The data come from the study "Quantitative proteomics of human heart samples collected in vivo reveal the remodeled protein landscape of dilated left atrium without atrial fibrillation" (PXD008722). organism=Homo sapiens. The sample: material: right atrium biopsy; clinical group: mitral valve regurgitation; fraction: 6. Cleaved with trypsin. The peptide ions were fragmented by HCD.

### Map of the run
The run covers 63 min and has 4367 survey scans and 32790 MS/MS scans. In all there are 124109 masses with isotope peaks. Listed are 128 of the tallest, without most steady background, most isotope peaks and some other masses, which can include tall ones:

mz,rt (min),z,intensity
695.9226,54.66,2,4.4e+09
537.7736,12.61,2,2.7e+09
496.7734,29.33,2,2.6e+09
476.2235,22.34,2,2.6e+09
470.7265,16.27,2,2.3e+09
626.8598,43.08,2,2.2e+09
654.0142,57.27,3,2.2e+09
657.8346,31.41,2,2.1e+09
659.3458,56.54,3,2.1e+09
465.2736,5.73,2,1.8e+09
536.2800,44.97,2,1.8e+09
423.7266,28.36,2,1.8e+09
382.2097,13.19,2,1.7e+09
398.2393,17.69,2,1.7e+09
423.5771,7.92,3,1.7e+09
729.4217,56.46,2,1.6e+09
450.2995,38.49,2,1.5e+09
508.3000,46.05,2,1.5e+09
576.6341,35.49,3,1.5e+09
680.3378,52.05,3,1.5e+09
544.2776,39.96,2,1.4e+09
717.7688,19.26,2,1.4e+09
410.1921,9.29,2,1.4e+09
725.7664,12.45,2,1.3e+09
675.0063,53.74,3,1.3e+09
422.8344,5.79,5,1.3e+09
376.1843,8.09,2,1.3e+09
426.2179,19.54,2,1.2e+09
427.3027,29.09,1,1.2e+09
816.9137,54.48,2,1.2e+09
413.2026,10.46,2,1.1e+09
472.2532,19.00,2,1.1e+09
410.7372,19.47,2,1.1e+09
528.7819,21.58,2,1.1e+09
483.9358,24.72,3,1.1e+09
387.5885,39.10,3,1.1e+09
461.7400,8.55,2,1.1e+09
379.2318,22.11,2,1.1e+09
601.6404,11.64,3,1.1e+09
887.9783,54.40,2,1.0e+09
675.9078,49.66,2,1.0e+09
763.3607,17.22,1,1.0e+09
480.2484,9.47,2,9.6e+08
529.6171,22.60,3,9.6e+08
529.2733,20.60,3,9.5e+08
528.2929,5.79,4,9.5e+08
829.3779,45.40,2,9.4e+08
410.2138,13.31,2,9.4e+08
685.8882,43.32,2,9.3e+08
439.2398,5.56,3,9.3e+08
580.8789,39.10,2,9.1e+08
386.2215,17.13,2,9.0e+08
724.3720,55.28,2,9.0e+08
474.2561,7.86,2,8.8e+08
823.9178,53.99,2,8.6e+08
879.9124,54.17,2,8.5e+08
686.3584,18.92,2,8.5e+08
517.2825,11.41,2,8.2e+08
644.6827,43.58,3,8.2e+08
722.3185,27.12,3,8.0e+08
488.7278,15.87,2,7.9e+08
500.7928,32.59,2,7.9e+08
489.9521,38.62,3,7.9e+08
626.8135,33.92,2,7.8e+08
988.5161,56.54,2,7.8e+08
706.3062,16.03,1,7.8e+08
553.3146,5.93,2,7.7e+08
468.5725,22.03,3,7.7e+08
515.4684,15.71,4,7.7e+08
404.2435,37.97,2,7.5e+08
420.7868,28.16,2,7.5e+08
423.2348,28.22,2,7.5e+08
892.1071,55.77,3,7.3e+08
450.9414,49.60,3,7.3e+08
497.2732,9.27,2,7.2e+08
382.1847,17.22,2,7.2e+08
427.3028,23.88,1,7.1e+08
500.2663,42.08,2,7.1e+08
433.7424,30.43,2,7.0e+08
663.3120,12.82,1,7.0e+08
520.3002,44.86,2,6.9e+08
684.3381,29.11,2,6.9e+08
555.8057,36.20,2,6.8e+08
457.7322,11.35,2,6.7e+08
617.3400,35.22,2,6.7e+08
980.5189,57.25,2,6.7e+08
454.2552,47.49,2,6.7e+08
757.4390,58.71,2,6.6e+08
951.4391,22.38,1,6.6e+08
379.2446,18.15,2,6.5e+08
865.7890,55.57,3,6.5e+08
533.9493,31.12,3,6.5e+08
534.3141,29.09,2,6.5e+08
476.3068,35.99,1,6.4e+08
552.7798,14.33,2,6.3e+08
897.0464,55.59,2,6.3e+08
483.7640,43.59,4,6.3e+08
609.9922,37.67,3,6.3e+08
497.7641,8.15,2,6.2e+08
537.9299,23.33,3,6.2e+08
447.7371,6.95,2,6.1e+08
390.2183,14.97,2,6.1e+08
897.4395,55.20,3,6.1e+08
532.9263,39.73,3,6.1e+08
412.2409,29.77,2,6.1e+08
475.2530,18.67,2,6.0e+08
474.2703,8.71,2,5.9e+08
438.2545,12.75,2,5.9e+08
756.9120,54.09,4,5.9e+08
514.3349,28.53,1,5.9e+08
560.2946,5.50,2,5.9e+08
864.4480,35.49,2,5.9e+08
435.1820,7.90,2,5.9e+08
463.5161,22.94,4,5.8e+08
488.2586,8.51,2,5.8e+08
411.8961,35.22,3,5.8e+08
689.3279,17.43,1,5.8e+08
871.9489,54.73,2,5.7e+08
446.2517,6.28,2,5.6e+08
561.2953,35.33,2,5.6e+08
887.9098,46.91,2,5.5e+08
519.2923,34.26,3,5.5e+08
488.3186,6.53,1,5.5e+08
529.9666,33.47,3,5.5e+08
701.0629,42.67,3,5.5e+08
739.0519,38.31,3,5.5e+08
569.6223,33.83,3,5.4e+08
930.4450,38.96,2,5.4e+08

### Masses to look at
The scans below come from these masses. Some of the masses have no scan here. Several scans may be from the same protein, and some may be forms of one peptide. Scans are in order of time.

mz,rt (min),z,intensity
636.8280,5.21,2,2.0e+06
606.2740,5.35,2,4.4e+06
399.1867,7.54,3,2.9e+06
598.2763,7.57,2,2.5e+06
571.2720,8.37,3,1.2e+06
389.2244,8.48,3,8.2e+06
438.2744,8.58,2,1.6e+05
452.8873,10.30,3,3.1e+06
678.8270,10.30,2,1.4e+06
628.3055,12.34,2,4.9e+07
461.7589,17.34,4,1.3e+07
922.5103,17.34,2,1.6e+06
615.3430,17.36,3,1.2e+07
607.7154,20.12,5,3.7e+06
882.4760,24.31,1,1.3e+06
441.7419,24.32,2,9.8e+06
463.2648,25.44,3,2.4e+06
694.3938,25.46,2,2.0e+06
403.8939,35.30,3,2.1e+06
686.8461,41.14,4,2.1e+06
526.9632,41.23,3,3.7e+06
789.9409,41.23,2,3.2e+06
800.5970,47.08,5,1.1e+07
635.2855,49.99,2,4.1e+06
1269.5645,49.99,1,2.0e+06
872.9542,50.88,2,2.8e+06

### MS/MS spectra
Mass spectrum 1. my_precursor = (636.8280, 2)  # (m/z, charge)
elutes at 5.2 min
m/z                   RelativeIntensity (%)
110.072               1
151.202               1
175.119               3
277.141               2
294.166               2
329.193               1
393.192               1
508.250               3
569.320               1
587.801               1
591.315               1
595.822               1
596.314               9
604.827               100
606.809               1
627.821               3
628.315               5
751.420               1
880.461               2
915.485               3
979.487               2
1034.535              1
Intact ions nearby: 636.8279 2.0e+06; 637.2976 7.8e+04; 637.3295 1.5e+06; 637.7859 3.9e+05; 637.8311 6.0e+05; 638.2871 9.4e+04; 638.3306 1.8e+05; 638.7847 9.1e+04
Labelled peaks: 175.119 y1+ +R; 393.192 y3+ +AM[Oxidation]; 979.487 y8+; 294.166 b2+ +HR; 751.420 b6+; 880.461 b7+ +E; 329.193 y3-CH4SO+; 915.485 y8-CH4SO+; 277.141 b2-NH3+; 1034.535 b9-CH4SO+; 604.827 precursor-CH4SO++; 627.821 precursor-H2O++; 628.315 precursor-NH3++; 110.072 Imm-H
Candidate: HRISKEEAM[Oxidation]R
Match confidence: strong, 90%
Not ruled out: none found

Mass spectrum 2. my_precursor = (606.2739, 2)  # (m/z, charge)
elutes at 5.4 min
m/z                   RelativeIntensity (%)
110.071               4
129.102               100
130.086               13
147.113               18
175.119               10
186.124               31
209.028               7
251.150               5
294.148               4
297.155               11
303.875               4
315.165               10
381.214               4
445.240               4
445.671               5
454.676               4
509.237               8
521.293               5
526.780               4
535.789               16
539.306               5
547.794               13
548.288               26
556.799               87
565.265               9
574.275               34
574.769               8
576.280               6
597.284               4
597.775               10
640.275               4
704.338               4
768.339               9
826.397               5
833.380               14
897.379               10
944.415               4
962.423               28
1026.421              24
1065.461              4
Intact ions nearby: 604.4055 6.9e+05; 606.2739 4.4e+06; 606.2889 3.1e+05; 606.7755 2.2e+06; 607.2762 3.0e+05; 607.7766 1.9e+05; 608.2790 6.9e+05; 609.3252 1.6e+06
Labelled peaks: 147.113 y1+ +K; 294.148 y2+ +M[Oxidation]; 509.237 y4+ +NT; 640.275 y5+ +M; 768.339 y6+ +Q; 897.379 y7+ +E; 1026.421 y8+ +E; 186.124 b2+ +GK; 315.165 b3+ +E; 129.102 y1-H2O+; 130.086 y1-NH3+; 445.240 y4-CH4SO+; 576.280 y5-CH4SO+; 704.338 y6-CH4SO+; 833.380 y7-CH4SO+; 962.423 y8-CH4SO+; 297.155 b3-H2O+; 574.275 precursor-CH4SO++
Candidate: GKEEQMNTM[Oxidation]K
Match confidence: very strong, 98%
Not ruled out: none found

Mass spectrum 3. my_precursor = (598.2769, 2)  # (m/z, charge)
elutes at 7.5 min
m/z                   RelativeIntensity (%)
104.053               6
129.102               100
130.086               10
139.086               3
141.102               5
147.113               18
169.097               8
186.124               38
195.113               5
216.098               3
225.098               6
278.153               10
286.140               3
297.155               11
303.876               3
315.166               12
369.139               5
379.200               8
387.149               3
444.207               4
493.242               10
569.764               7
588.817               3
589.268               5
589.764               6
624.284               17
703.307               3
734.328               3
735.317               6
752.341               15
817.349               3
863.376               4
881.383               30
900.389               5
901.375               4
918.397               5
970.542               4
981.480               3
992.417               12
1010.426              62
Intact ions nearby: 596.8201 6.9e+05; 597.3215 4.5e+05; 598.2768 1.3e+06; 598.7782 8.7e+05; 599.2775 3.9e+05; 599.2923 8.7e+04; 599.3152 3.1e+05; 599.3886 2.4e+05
Relative to scan 2, the neutral mass is about 15.99 Da lighter. The peaks in common include scan 2's b2+, b3+ and y1+. Moved by the same mass: scan 2's y2+ to 278.153, y4+ to 493.242, y5+ to 624.284, y6+ to 752.341, y7+ to 881.383.
Labelled peaks: 147.113 y1+ +K; 278.153 y2+ +M; 379.200 y3+ +T; 493.242 y4+ +N; 624.284 y5+ +M; 752.341 y6+ +Q; 881.383 y7+ +E; 1010.426 y8+ +E; 569.764 y9++ +K; 186.124 b2+ +GK; 315.166 b3+ +E; 444.207 b4+ +E; 703.307 b6+ +QM; 817.349 b7+ +N; 918.397 b8+ +T; 129.102 y1-H2O+; 130.086 y1-NH3+; 734.328 y6-H2O+; 735.317 y6-NH3+; 863.376 y7-H2O+; 992.417 y8-H2O+; 169.097 b2-NH3+; 297.155 b3-H2O+; 900.389 b8-H2O+; 901.375 b8-NH3+; 589.268 precursor-H2O++; 589.764 precursor-NH3++; 216.098 internal-NT; 369.139 internal-EEQ-H2O; 387.149 internal-EEQ; 104.053 Imm-M
Candidate: GKEEQMNTMK
Match confidence: very strong, 99%
Not ruled out: none found

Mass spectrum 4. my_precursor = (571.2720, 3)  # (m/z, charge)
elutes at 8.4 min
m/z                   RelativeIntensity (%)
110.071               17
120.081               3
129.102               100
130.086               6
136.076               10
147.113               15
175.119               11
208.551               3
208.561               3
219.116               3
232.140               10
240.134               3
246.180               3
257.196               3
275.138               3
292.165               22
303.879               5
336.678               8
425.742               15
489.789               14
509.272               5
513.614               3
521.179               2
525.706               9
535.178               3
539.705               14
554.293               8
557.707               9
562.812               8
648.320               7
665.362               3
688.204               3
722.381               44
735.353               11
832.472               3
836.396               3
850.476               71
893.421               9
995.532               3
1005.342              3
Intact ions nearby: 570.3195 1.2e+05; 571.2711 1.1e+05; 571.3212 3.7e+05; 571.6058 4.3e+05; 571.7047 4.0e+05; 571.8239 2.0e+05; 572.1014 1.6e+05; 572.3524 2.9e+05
Labelled peaks: 147.113 y1+ +K; 246.180 y2+ +V; 648.320 y6+; 735.353 y7+ +S; 836.396 y8+ +T; 893.421 y9+ +G; 129.102 y1-H2O+; 130.086 y1-NH3+
Candidate: KAKEC[Carbamidomethyl]MAGTSGSEEVK
Match confidence: strong, 90%
Not ruled out: none found
Further peaks fit a co-eluting peptide: YKKGGVASGFK [z=2] - 292.165 b2+; 509.272 y5+; 665.362 y7+; 722.381 y8+; 850.476 y9+; 995.532 b10+

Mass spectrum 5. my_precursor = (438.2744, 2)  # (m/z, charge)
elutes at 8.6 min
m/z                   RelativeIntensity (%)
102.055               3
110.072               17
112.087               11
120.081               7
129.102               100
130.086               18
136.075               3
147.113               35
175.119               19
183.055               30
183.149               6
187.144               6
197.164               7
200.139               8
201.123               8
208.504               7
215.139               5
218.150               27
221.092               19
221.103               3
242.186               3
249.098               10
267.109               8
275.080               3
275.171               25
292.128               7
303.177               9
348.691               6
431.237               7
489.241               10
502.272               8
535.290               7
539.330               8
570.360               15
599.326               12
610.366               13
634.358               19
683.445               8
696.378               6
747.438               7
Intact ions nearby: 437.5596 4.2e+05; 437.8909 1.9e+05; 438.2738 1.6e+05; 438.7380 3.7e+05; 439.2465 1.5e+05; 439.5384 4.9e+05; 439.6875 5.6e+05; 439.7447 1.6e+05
Labelled peaks: 147.113 y1+ +K; 275.171 y2+ +Q; 535.290 y4+ +LM[Oxidation]; 634.358 y5+ +V; 747.438 y6+ +L; 242.186 b2+ +KL; 129.102 y1-H2O+; 130.086 y1-NH3+; 570.360 y5-CH4SO+; 683.445 y6-CH4SO+
Candidate: KLVLM[Oxidation]QK
Match confidence: strong, 85%
Not ruled out: something unlisted (very weak, 15%)

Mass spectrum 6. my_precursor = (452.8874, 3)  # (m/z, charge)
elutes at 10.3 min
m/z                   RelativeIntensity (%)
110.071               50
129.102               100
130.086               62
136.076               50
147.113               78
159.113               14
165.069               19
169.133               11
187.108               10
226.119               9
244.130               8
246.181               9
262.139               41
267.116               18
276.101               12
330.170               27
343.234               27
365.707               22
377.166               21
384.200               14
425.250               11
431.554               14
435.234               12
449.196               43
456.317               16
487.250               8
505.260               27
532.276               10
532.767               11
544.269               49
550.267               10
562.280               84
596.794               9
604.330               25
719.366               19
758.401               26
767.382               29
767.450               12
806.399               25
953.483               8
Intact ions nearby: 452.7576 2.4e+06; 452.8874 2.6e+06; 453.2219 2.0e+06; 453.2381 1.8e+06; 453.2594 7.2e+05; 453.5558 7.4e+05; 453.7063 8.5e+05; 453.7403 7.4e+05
Labelled peaks: 147.113 y1+ +K; 262.139 y2+ +D; 377.166 y3+ +D; 505.260 y4+ +K; 604.330 y5+ +V; 384.200 y6++ +Y; 276.101 b2+ +M[Oxidation]Q; 129.102 y1-H2O+; 130.086 y1-NH3+; 244.130 y2-H2O+; 487.250 y4-H2O+; 532.276 y9-H2O++; 532.767 y9-NH3++; 596.794 y10-NH3++; 431.554 precursor-CH4SO+++; 136.076 Imm-Y
Candidate: M[Oxidation]QQSVYVKDDK
Match confidence: very strong, 99%
Not ruled out: none found

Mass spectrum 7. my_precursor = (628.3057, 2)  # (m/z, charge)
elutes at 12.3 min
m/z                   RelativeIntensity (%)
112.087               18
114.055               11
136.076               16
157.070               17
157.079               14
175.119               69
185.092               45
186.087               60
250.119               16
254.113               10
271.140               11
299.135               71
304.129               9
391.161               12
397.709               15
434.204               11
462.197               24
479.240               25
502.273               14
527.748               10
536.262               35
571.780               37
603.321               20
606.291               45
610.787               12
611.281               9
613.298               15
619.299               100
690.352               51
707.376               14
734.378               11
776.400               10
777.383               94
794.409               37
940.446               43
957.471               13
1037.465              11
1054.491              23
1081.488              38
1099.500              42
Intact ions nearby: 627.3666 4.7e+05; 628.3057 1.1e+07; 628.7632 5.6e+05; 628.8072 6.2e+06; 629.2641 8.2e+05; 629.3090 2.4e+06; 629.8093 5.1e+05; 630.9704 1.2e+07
Labelled peaks: 175.119 y1+ +R; 707.376 y6+; 794.409 y7+ +S; 397.709 y7++; 957.471 y8+ +Y; 479.240 y8++; 536.262 y9++ +N; 571.780 y10++ +A; 114.055 b1+ +[Acetyl]-A; 185.092 b2+ +A; 299.135 b3+ +N; 462.197 b4+ +Y; 1081.488 b10+; 502.273 y4-NH3+; 603.321 y5-NH3+; 690.352 y6-NH3+; 776.400 y7-H2O+; 777.383 y7-NH3+; 940.446 y8-NH3+; 1054.491 y9-NH3+; 527.748 y9-NH3++; 271.140 a3+; 434.204 a4+; 619.299 precursor-H2O++; 186.087 internal-AN; 112.087 Imm-R-NH3; 136.076 Imm-Y
Candidate: [Acetyl]-AANYSSTSTRR
Match confidence: very strong, 99%
Not ruled out: none found

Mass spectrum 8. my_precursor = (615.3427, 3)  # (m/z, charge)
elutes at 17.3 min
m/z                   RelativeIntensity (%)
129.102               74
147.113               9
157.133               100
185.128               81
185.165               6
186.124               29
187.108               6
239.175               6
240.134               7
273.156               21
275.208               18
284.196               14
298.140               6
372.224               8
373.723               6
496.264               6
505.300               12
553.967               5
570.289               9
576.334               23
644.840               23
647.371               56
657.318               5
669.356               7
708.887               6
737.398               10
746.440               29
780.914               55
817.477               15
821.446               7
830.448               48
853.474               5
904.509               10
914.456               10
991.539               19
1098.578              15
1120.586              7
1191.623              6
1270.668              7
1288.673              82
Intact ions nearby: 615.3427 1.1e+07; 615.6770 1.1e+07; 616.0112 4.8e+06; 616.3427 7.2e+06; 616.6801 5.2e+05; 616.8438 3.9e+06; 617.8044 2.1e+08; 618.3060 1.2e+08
Labelled peaks: 147.113 y1+ +K; 275.208 y2+ +K; 505.300 y4+ +TE; 576.334 y5+ +A; 647.371 y6+ +A; 746.440 y7+ +V; 373.723 y7++; 817.477 y8+ +A; 904.509 y9+ +S; 991.539 y10+ +S; 1120.586 y11+ +E; 1191.623 y12+ +A; 1288.673 y13+ +P; 644.840 y13++; 708.887 y14++ +K; 737.398 y15++ +G; 780.914 y16++ +S; 830.448 y17++ +V; 553.967 y17+++; 185.128 b2+ +AL; 284.196 b3+ +V; 853.474 b9+; 1098.578 b12+ +SSA; 129.102 y1-H2O+; 1270.668 y13-H2O+; 821.446 y17-H2O++; 157.133 a2+; 186.124 internal-GK; 187.108 internal-VS; 273.156 internal-SGK; 298.140 internal-PAE; 372.224 internal-VSGK
Candidate: ALVSGKPAESSAVAATEKK
Match confidence: very strong, 99%
Not ruled out: none found

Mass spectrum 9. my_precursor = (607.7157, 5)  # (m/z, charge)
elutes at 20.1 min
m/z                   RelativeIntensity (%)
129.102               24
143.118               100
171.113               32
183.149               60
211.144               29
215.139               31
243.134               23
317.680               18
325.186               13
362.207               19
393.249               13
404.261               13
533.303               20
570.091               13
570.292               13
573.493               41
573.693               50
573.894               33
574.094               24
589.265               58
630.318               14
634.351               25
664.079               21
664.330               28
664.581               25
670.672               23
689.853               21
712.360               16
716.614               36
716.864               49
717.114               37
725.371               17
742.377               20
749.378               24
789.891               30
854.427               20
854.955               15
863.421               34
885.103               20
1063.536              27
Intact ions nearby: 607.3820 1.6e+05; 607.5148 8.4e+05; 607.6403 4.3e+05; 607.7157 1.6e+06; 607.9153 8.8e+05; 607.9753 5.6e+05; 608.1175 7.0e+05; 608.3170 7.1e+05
Labelled peaks: 404.261 y3+ +TRK; 533.303 y4+ +E; 634.351 y5+ +T; 317.680 y5++; 749.378 y6+ +D; 863.421 y7+ +N; 1063.536 y9+ +SL; 742.377 y13++; 854.955 y15++ +PK; 670.672 y18+++ +GPM[Oxidation]; 885.103 y24+++; 573.493 y26^5 +PL; 171.113 b2+ +AV; 129.102 y1-H2O+; 143.118 a2+; 325.186 internal-PLN; 573.693 y26^5 M+1; 573.894 y26^5 M+2; 574.094 y26^5 M+3
Candidate: AVPLNASKQDGPM[Oxidation]PKPHSVSLNDTETRK isolated at M+1
Match confidence: strong, 85%
Not ruled out: something unlisted (very weak, 15%)

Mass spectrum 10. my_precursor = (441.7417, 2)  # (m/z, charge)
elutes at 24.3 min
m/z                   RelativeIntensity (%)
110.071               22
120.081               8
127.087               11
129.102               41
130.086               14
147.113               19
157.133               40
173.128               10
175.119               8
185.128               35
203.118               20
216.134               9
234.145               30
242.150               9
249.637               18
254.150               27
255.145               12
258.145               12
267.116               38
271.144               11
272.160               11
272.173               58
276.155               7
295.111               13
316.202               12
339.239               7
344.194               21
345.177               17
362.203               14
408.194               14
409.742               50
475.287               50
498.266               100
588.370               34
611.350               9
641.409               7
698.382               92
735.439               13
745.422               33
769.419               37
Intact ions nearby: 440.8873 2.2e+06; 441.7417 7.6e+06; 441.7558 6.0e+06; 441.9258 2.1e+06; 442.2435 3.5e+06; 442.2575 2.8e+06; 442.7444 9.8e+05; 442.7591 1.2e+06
Labelled peaks: 147.113 y1+ +K; 234.145 y2+ +S; 362.203 y3+ +Q; 475.287 y4+ +L; 588.370 y5+ +I; 735.439 y6+ +F; 295.111 b2+ +M[Oxidation]F; 408.194 b3+ +I; 129.102 y1-H2O+; 130.086 y1-NH3+; 216.134 y2-H2O+; 344.194 y3-H2O+; 345.177 y3-NH3+; 267.116 a2+; 409.742 precursor-CH4SO++; 120.081 Imm-F
Candidate: M[Oxidation]FILQSK
Match confidence: very strong, 98%
Not ruled out: none found
Further peaks fit a co-eluting peptide: LASLPEPR [z=2] - 175.119 y1+; 185.128 b2+; 272.160 b3+; 272.173 y2+; 498.266 y4+; 611.350 y5+; 698.382 y6+; 769.419 y7+

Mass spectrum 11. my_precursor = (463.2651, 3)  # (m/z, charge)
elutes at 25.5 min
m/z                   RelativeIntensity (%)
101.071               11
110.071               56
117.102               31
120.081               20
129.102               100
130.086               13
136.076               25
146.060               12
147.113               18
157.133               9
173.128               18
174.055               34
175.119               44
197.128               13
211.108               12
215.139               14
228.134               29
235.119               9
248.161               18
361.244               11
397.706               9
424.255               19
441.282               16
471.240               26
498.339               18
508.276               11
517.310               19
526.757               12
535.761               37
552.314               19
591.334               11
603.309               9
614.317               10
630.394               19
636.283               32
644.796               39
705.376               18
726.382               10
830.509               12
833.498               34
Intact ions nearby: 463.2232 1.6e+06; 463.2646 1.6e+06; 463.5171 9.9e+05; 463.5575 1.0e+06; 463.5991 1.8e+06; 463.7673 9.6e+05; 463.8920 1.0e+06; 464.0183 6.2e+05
Labelled peaks: 147.113 y1+ +K; 248.161 y2+ +T; 361.244 y3+ +L; 591.334 y5+ +ET; 705.376 y6+ +N; 129.102 y1-H2O+; 130.086 y1-NH3+; 424.255 b4-H2O+; 552.314 b5-H2O+; 215.139 a2+; 101.071 Imm-Q
Candidate: ELKAQLNETLTK
Match confidence: strong, 90%
Not ruled out: none found

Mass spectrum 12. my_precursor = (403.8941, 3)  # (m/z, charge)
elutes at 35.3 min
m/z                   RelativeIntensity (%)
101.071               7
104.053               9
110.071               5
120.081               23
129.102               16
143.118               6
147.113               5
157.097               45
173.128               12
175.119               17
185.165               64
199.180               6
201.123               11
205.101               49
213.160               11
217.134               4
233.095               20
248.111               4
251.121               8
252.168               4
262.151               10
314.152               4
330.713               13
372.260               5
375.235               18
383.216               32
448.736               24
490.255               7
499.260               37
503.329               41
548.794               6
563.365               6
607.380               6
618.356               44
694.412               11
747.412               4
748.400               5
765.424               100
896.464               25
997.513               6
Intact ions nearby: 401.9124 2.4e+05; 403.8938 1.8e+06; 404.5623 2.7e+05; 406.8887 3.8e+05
Labelled peaks: 175.119 y1+ +R; 262.151 y2+ +S; 375.235 y3+ +L; 503.329 y4+ +K; 252.168 y4++; 618.356 y5+ +D; 765.424 y6+ +F; 383.216 y6++; 896.464 y7+ +M; 448.736 y7++; 997.513 y8+ +T; 499.260 y8++; 548.794 y9++ +V; 213.160 b2+ +LV; 747.412 y6-H2O+; 748.400 y6-NH3+; 490.255 y8-H2O++; 185.165 a2+; 173.128 internal-VT-CO; 201.123 internal-VT; 205.101 internal-TM-CO; 233.095 internal-TM; 104.053 Imm-M; 120.081 Imm-F
Candidate: LVTMFDKLSR
Match confidence: very strong, 99%
Not ruled out: none found

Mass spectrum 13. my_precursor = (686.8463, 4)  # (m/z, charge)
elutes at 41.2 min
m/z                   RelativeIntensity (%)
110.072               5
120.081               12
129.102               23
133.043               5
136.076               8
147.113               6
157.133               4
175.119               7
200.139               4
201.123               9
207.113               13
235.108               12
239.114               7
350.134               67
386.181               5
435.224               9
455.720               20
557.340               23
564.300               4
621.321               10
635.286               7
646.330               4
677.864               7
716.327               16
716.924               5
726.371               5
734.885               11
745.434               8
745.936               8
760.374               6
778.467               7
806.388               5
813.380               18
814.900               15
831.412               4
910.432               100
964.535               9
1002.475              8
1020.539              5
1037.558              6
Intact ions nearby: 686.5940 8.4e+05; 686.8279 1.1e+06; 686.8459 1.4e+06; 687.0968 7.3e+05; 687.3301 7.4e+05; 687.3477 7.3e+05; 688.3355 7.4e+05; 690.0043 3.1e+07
Labelled peaks: 175.119 y1+ +R; 778.467 y7+; 964.535 y9+ +GE; 564.300 y10++ +Y; 621.321 y11++ +N; 677.864 y12++ +L; 734.885 y13++ +N; 814.900 y14++ +C[Carbamidomethyl]; 239.114 b2+ +TH; 386.181 b3+ +F; 646.330 b5+ +FL; 760.374 b6+ +N; 831.412 b7+ +A; 1002.475 b9+ +GN; 726.371 y13-NH3++; 806.388 y14-NH3++; 200.139 internal-KA; 350.134 internal-YGE; 110.072 Imm-H; 120.081 Imm-F; 133.043 Imm-C(cam); 136.076 Imm-Y
Candidate: THFFLNAGNLC[Carbamidomethyl]NLNYGEGPKAHIR isolated at M+1
Match confidence: very strong, 99%
Not ruled out: none found

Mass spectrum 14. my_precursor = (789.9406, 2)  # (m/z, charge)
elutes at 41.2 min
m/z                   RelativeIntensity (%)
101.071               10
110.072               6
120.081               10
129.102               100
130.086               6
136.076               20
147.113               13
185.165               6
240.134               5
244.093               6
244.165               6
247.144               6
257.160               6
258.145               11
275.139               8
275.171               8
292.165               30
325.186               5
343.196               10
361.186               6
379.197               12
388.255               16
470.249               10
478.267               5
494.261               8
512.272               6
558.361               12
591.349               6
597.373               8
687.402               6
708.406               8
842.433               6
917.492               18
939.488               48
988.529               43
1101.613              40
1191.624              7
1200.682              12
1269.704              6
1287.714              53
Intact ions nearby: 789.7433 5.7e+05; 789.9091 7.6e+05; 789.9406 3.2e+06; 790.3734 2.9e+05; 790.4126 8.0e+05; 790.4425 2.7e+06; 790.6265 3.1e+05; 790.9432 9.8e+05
Labelled peaks: 147.113 y1+ +K; 275.171 y2+ +Q; 388.255 y3+ +L; 558.361 y5+ +GI; 687.402 y6+ +E; 917.492 y8+ +ET; 988.529 y9+ +A; 1101.613 y10+ +L; 1200.682 y11+ +V; 1287.714 y12+ +S; 708.406 y13++ +K; 292.165 b2+ +YK; 379.197 b3+ +S; 478.267 b4+ +V; 591.349 b5+ +L; 1191.624 b11+; 129.102 y1-H2O+; 130.086 y1-NH3+; 257.160 y2-H2O+; 258.145 y2-NH3+; 1269.704 y12-H2O+; 275.139 b2-NH3+; 361.186 b3-H2O+; 101.071 Imm-Q; 136.076 Imm-Y
Candidate: YKSVLAETEGILQK
Match confidence: very strong, 99%
Not ruled out: none found

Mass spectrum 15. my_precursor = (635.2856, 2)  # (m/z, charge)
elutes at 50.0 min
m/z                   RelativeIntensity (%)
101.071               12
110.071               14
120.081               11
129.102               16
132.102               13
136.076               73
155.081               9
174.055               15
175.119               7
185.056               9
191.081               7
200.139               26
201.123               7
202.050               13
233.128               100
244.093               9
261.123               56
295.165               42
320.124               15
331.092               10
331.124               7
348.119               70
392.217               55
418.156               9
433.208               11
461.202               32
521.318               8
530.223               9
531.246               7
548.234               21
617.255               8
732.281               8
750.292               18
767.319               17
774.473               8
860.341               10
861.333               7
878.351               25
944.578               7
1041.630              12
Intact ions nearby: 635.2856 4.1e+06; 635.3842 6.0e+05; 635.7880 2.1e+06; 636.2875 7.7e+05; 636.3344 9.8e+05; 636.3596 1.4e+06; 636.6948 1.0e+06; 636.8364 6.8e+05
Labelled peaks: 132.102 y1+ +L; 295.165 y2+ +Y; 392.217 y3+ +P; 348.119 b2+ +W[Dioxidation]E; 461.202 b3+ +L; 548.234 b4+ +S; 750.292 b6+ +SD; 878.351 b7+ +Q; 530.223 b4-H2O+; 617.255 b5-H2O+; 732.281 b6-H2O+; 860.341 b7-H2O+; 861.333 b7-NH3+; 191.081 a1+; 320.124 a2+; 433.208 a3+; 201.123 internal-LS; 233.128 internal-PY-CO; 244.093 internal-DQ; 261.123 internal-PY; 331.124 internal-SDQ; 418.156 internal-SSDQ; 101.071 Imm-Q; 136.076 Imm-Y
Candidate: W[Dioxidation]ELSSDQPYL
Match confidence: strong, 90%
Not ruled out: none found

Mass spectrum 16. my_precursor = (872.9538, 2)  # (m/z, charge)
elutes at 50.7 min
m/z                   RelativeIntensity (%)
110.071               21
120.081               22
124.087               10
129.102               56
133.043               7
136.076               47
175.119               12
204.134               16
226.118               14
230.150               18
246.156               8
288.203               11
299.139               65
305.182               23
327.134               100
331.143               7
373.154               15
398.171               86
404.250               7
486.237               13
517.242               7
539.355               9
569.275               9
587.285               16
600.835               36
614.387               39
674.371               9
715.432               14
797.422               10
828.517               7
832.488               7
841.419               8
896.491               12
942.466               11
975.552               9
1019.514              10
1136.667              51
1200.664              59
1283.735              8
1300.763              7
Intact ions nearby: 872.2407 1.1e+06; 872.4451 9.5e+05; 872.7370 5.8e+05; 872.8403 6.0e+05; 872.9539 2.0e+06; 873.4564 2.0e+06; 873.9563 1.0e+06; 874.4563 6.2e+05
Labelled peaks: 204.134 y2+ +KG; 305.182 y3+ +T; 404.250 y4+ +V; 614.387 y6+ +PL; 715.432 y7+ +T; 828.517 y8+ +I; 975.552 y9+ +M[Oxidation]; 1200.664 y11+ +PQ; 600.835 y11++; 674.371 y12++ +F; 327.134 b2+ +YY; 398.171 b3+ +A; 1136.667 y11-CH4SO+; 1283.735 y12-CH4SO+; 299.139 a2+; 226.118 internal-PQ; 230.150 internal-TK; 373.154 internal-PQM[Oxidation]; 486.237 internal-PQM[Oxidation]I; 539.355 internal-PLVTK; 587.285 internal-PQM[Oxidation]IT; 120.081 Imm-F; 136.076 Imm-Y
Candidate: YYAFPQM[Oxidation]ITPLVTKG
Match confidence: very strong, 99%
Not ruled out: none found

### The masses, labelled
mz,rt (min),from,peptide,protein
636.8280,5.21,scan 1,HRISKEEAM[Oxidation]R,RPL11
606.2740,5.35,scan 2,GKEEQMNTM[Oxidation]K,KTN1
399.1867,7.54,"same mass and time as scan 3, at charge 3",GKEEQMNTMK,KTN1
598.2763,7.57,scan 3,GKEEQMNTMK,KTN1
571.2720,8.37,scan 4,KAKEC[Carbamidomethyl]MAGTSGSEEVK,KTN1
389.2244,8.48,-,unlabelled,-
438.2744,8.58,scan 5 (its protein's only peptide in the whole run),KLVLM[Oxidation]QK,SCARA3 (rests on one peptide)
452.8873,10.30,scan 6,M[Oxidation]QQSVYVKDDK,KTN1
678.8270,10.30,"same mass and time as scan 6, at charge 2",M[Oxidation]QQSVYVKDDK,KTN1
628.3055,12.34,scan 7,[Acetyl]-AANYSSTSTRR,TMEM43
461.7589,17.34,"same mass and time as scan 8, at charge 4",ALVSGKPAESSAVAATEKK,NDUFA7
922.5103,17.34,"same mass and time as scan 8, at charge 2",ALVSGKPAESSAVAATEKK,NDUFA7
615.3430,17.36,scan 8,ALVSGKPAESSAVAATEKK,NDUFA7
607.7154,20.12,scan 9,AVPLNASKQDGPM[Oxidation]PKPHSVSLNDTETRK isolated at M+1,VAPA
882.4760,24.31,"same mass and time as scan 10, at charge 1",M[Oxidation]FILQSK,PFDN1 (or a close relative)
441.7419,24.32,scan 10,M[Oxidation]FILQSK,PFDN1 (or a close relative)
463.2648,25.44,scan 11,ELKAQLNETLTK,a variant or close relative of KTN1
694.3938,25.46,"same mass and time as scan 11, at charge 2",ELKAQLNETLTK,a variant or close relative of KTN1
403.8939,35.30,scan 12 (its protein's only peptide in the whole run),LVTMFDKLSR,RIC8A (rests on one peptide)
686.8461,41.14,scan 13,THFFLNAGNLC[Carbamidomethyl]NLNYGEGPKAHIR isolated at M+1,SAMM50
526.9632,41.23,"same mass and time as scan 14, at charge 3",YKSVLAETEGILQK,KTN1
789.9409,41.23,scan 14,YKSVLAETEGILQK,KTN1
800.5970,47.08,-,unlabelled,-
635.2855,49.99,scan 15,W[Dioxidation]ELSSDQPYL,NDUFA7
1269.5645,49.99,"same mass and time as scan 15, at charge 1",W[Dioxidation]ELSSDQPYL,NDUFA7
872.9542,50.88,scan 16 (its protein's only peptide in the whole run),YYAFPQM[Oxidation]ITPLVTKG,GAMT (rests on one peptide)

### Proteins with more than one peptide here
- Scans 2, 3, 4, 6, 11 and 14: 5 peptides of Kinectin (KTN1, Q86UP2) or of its close relatives.
- Scans 8 and 15: 2 peptides of NADH dehydrogenase [ubiquinone] 1 alpha subcomplex subunit 7 (NDUFA7, O95182). These scans cover residues 75-93 and 104-113 of its 113 residues.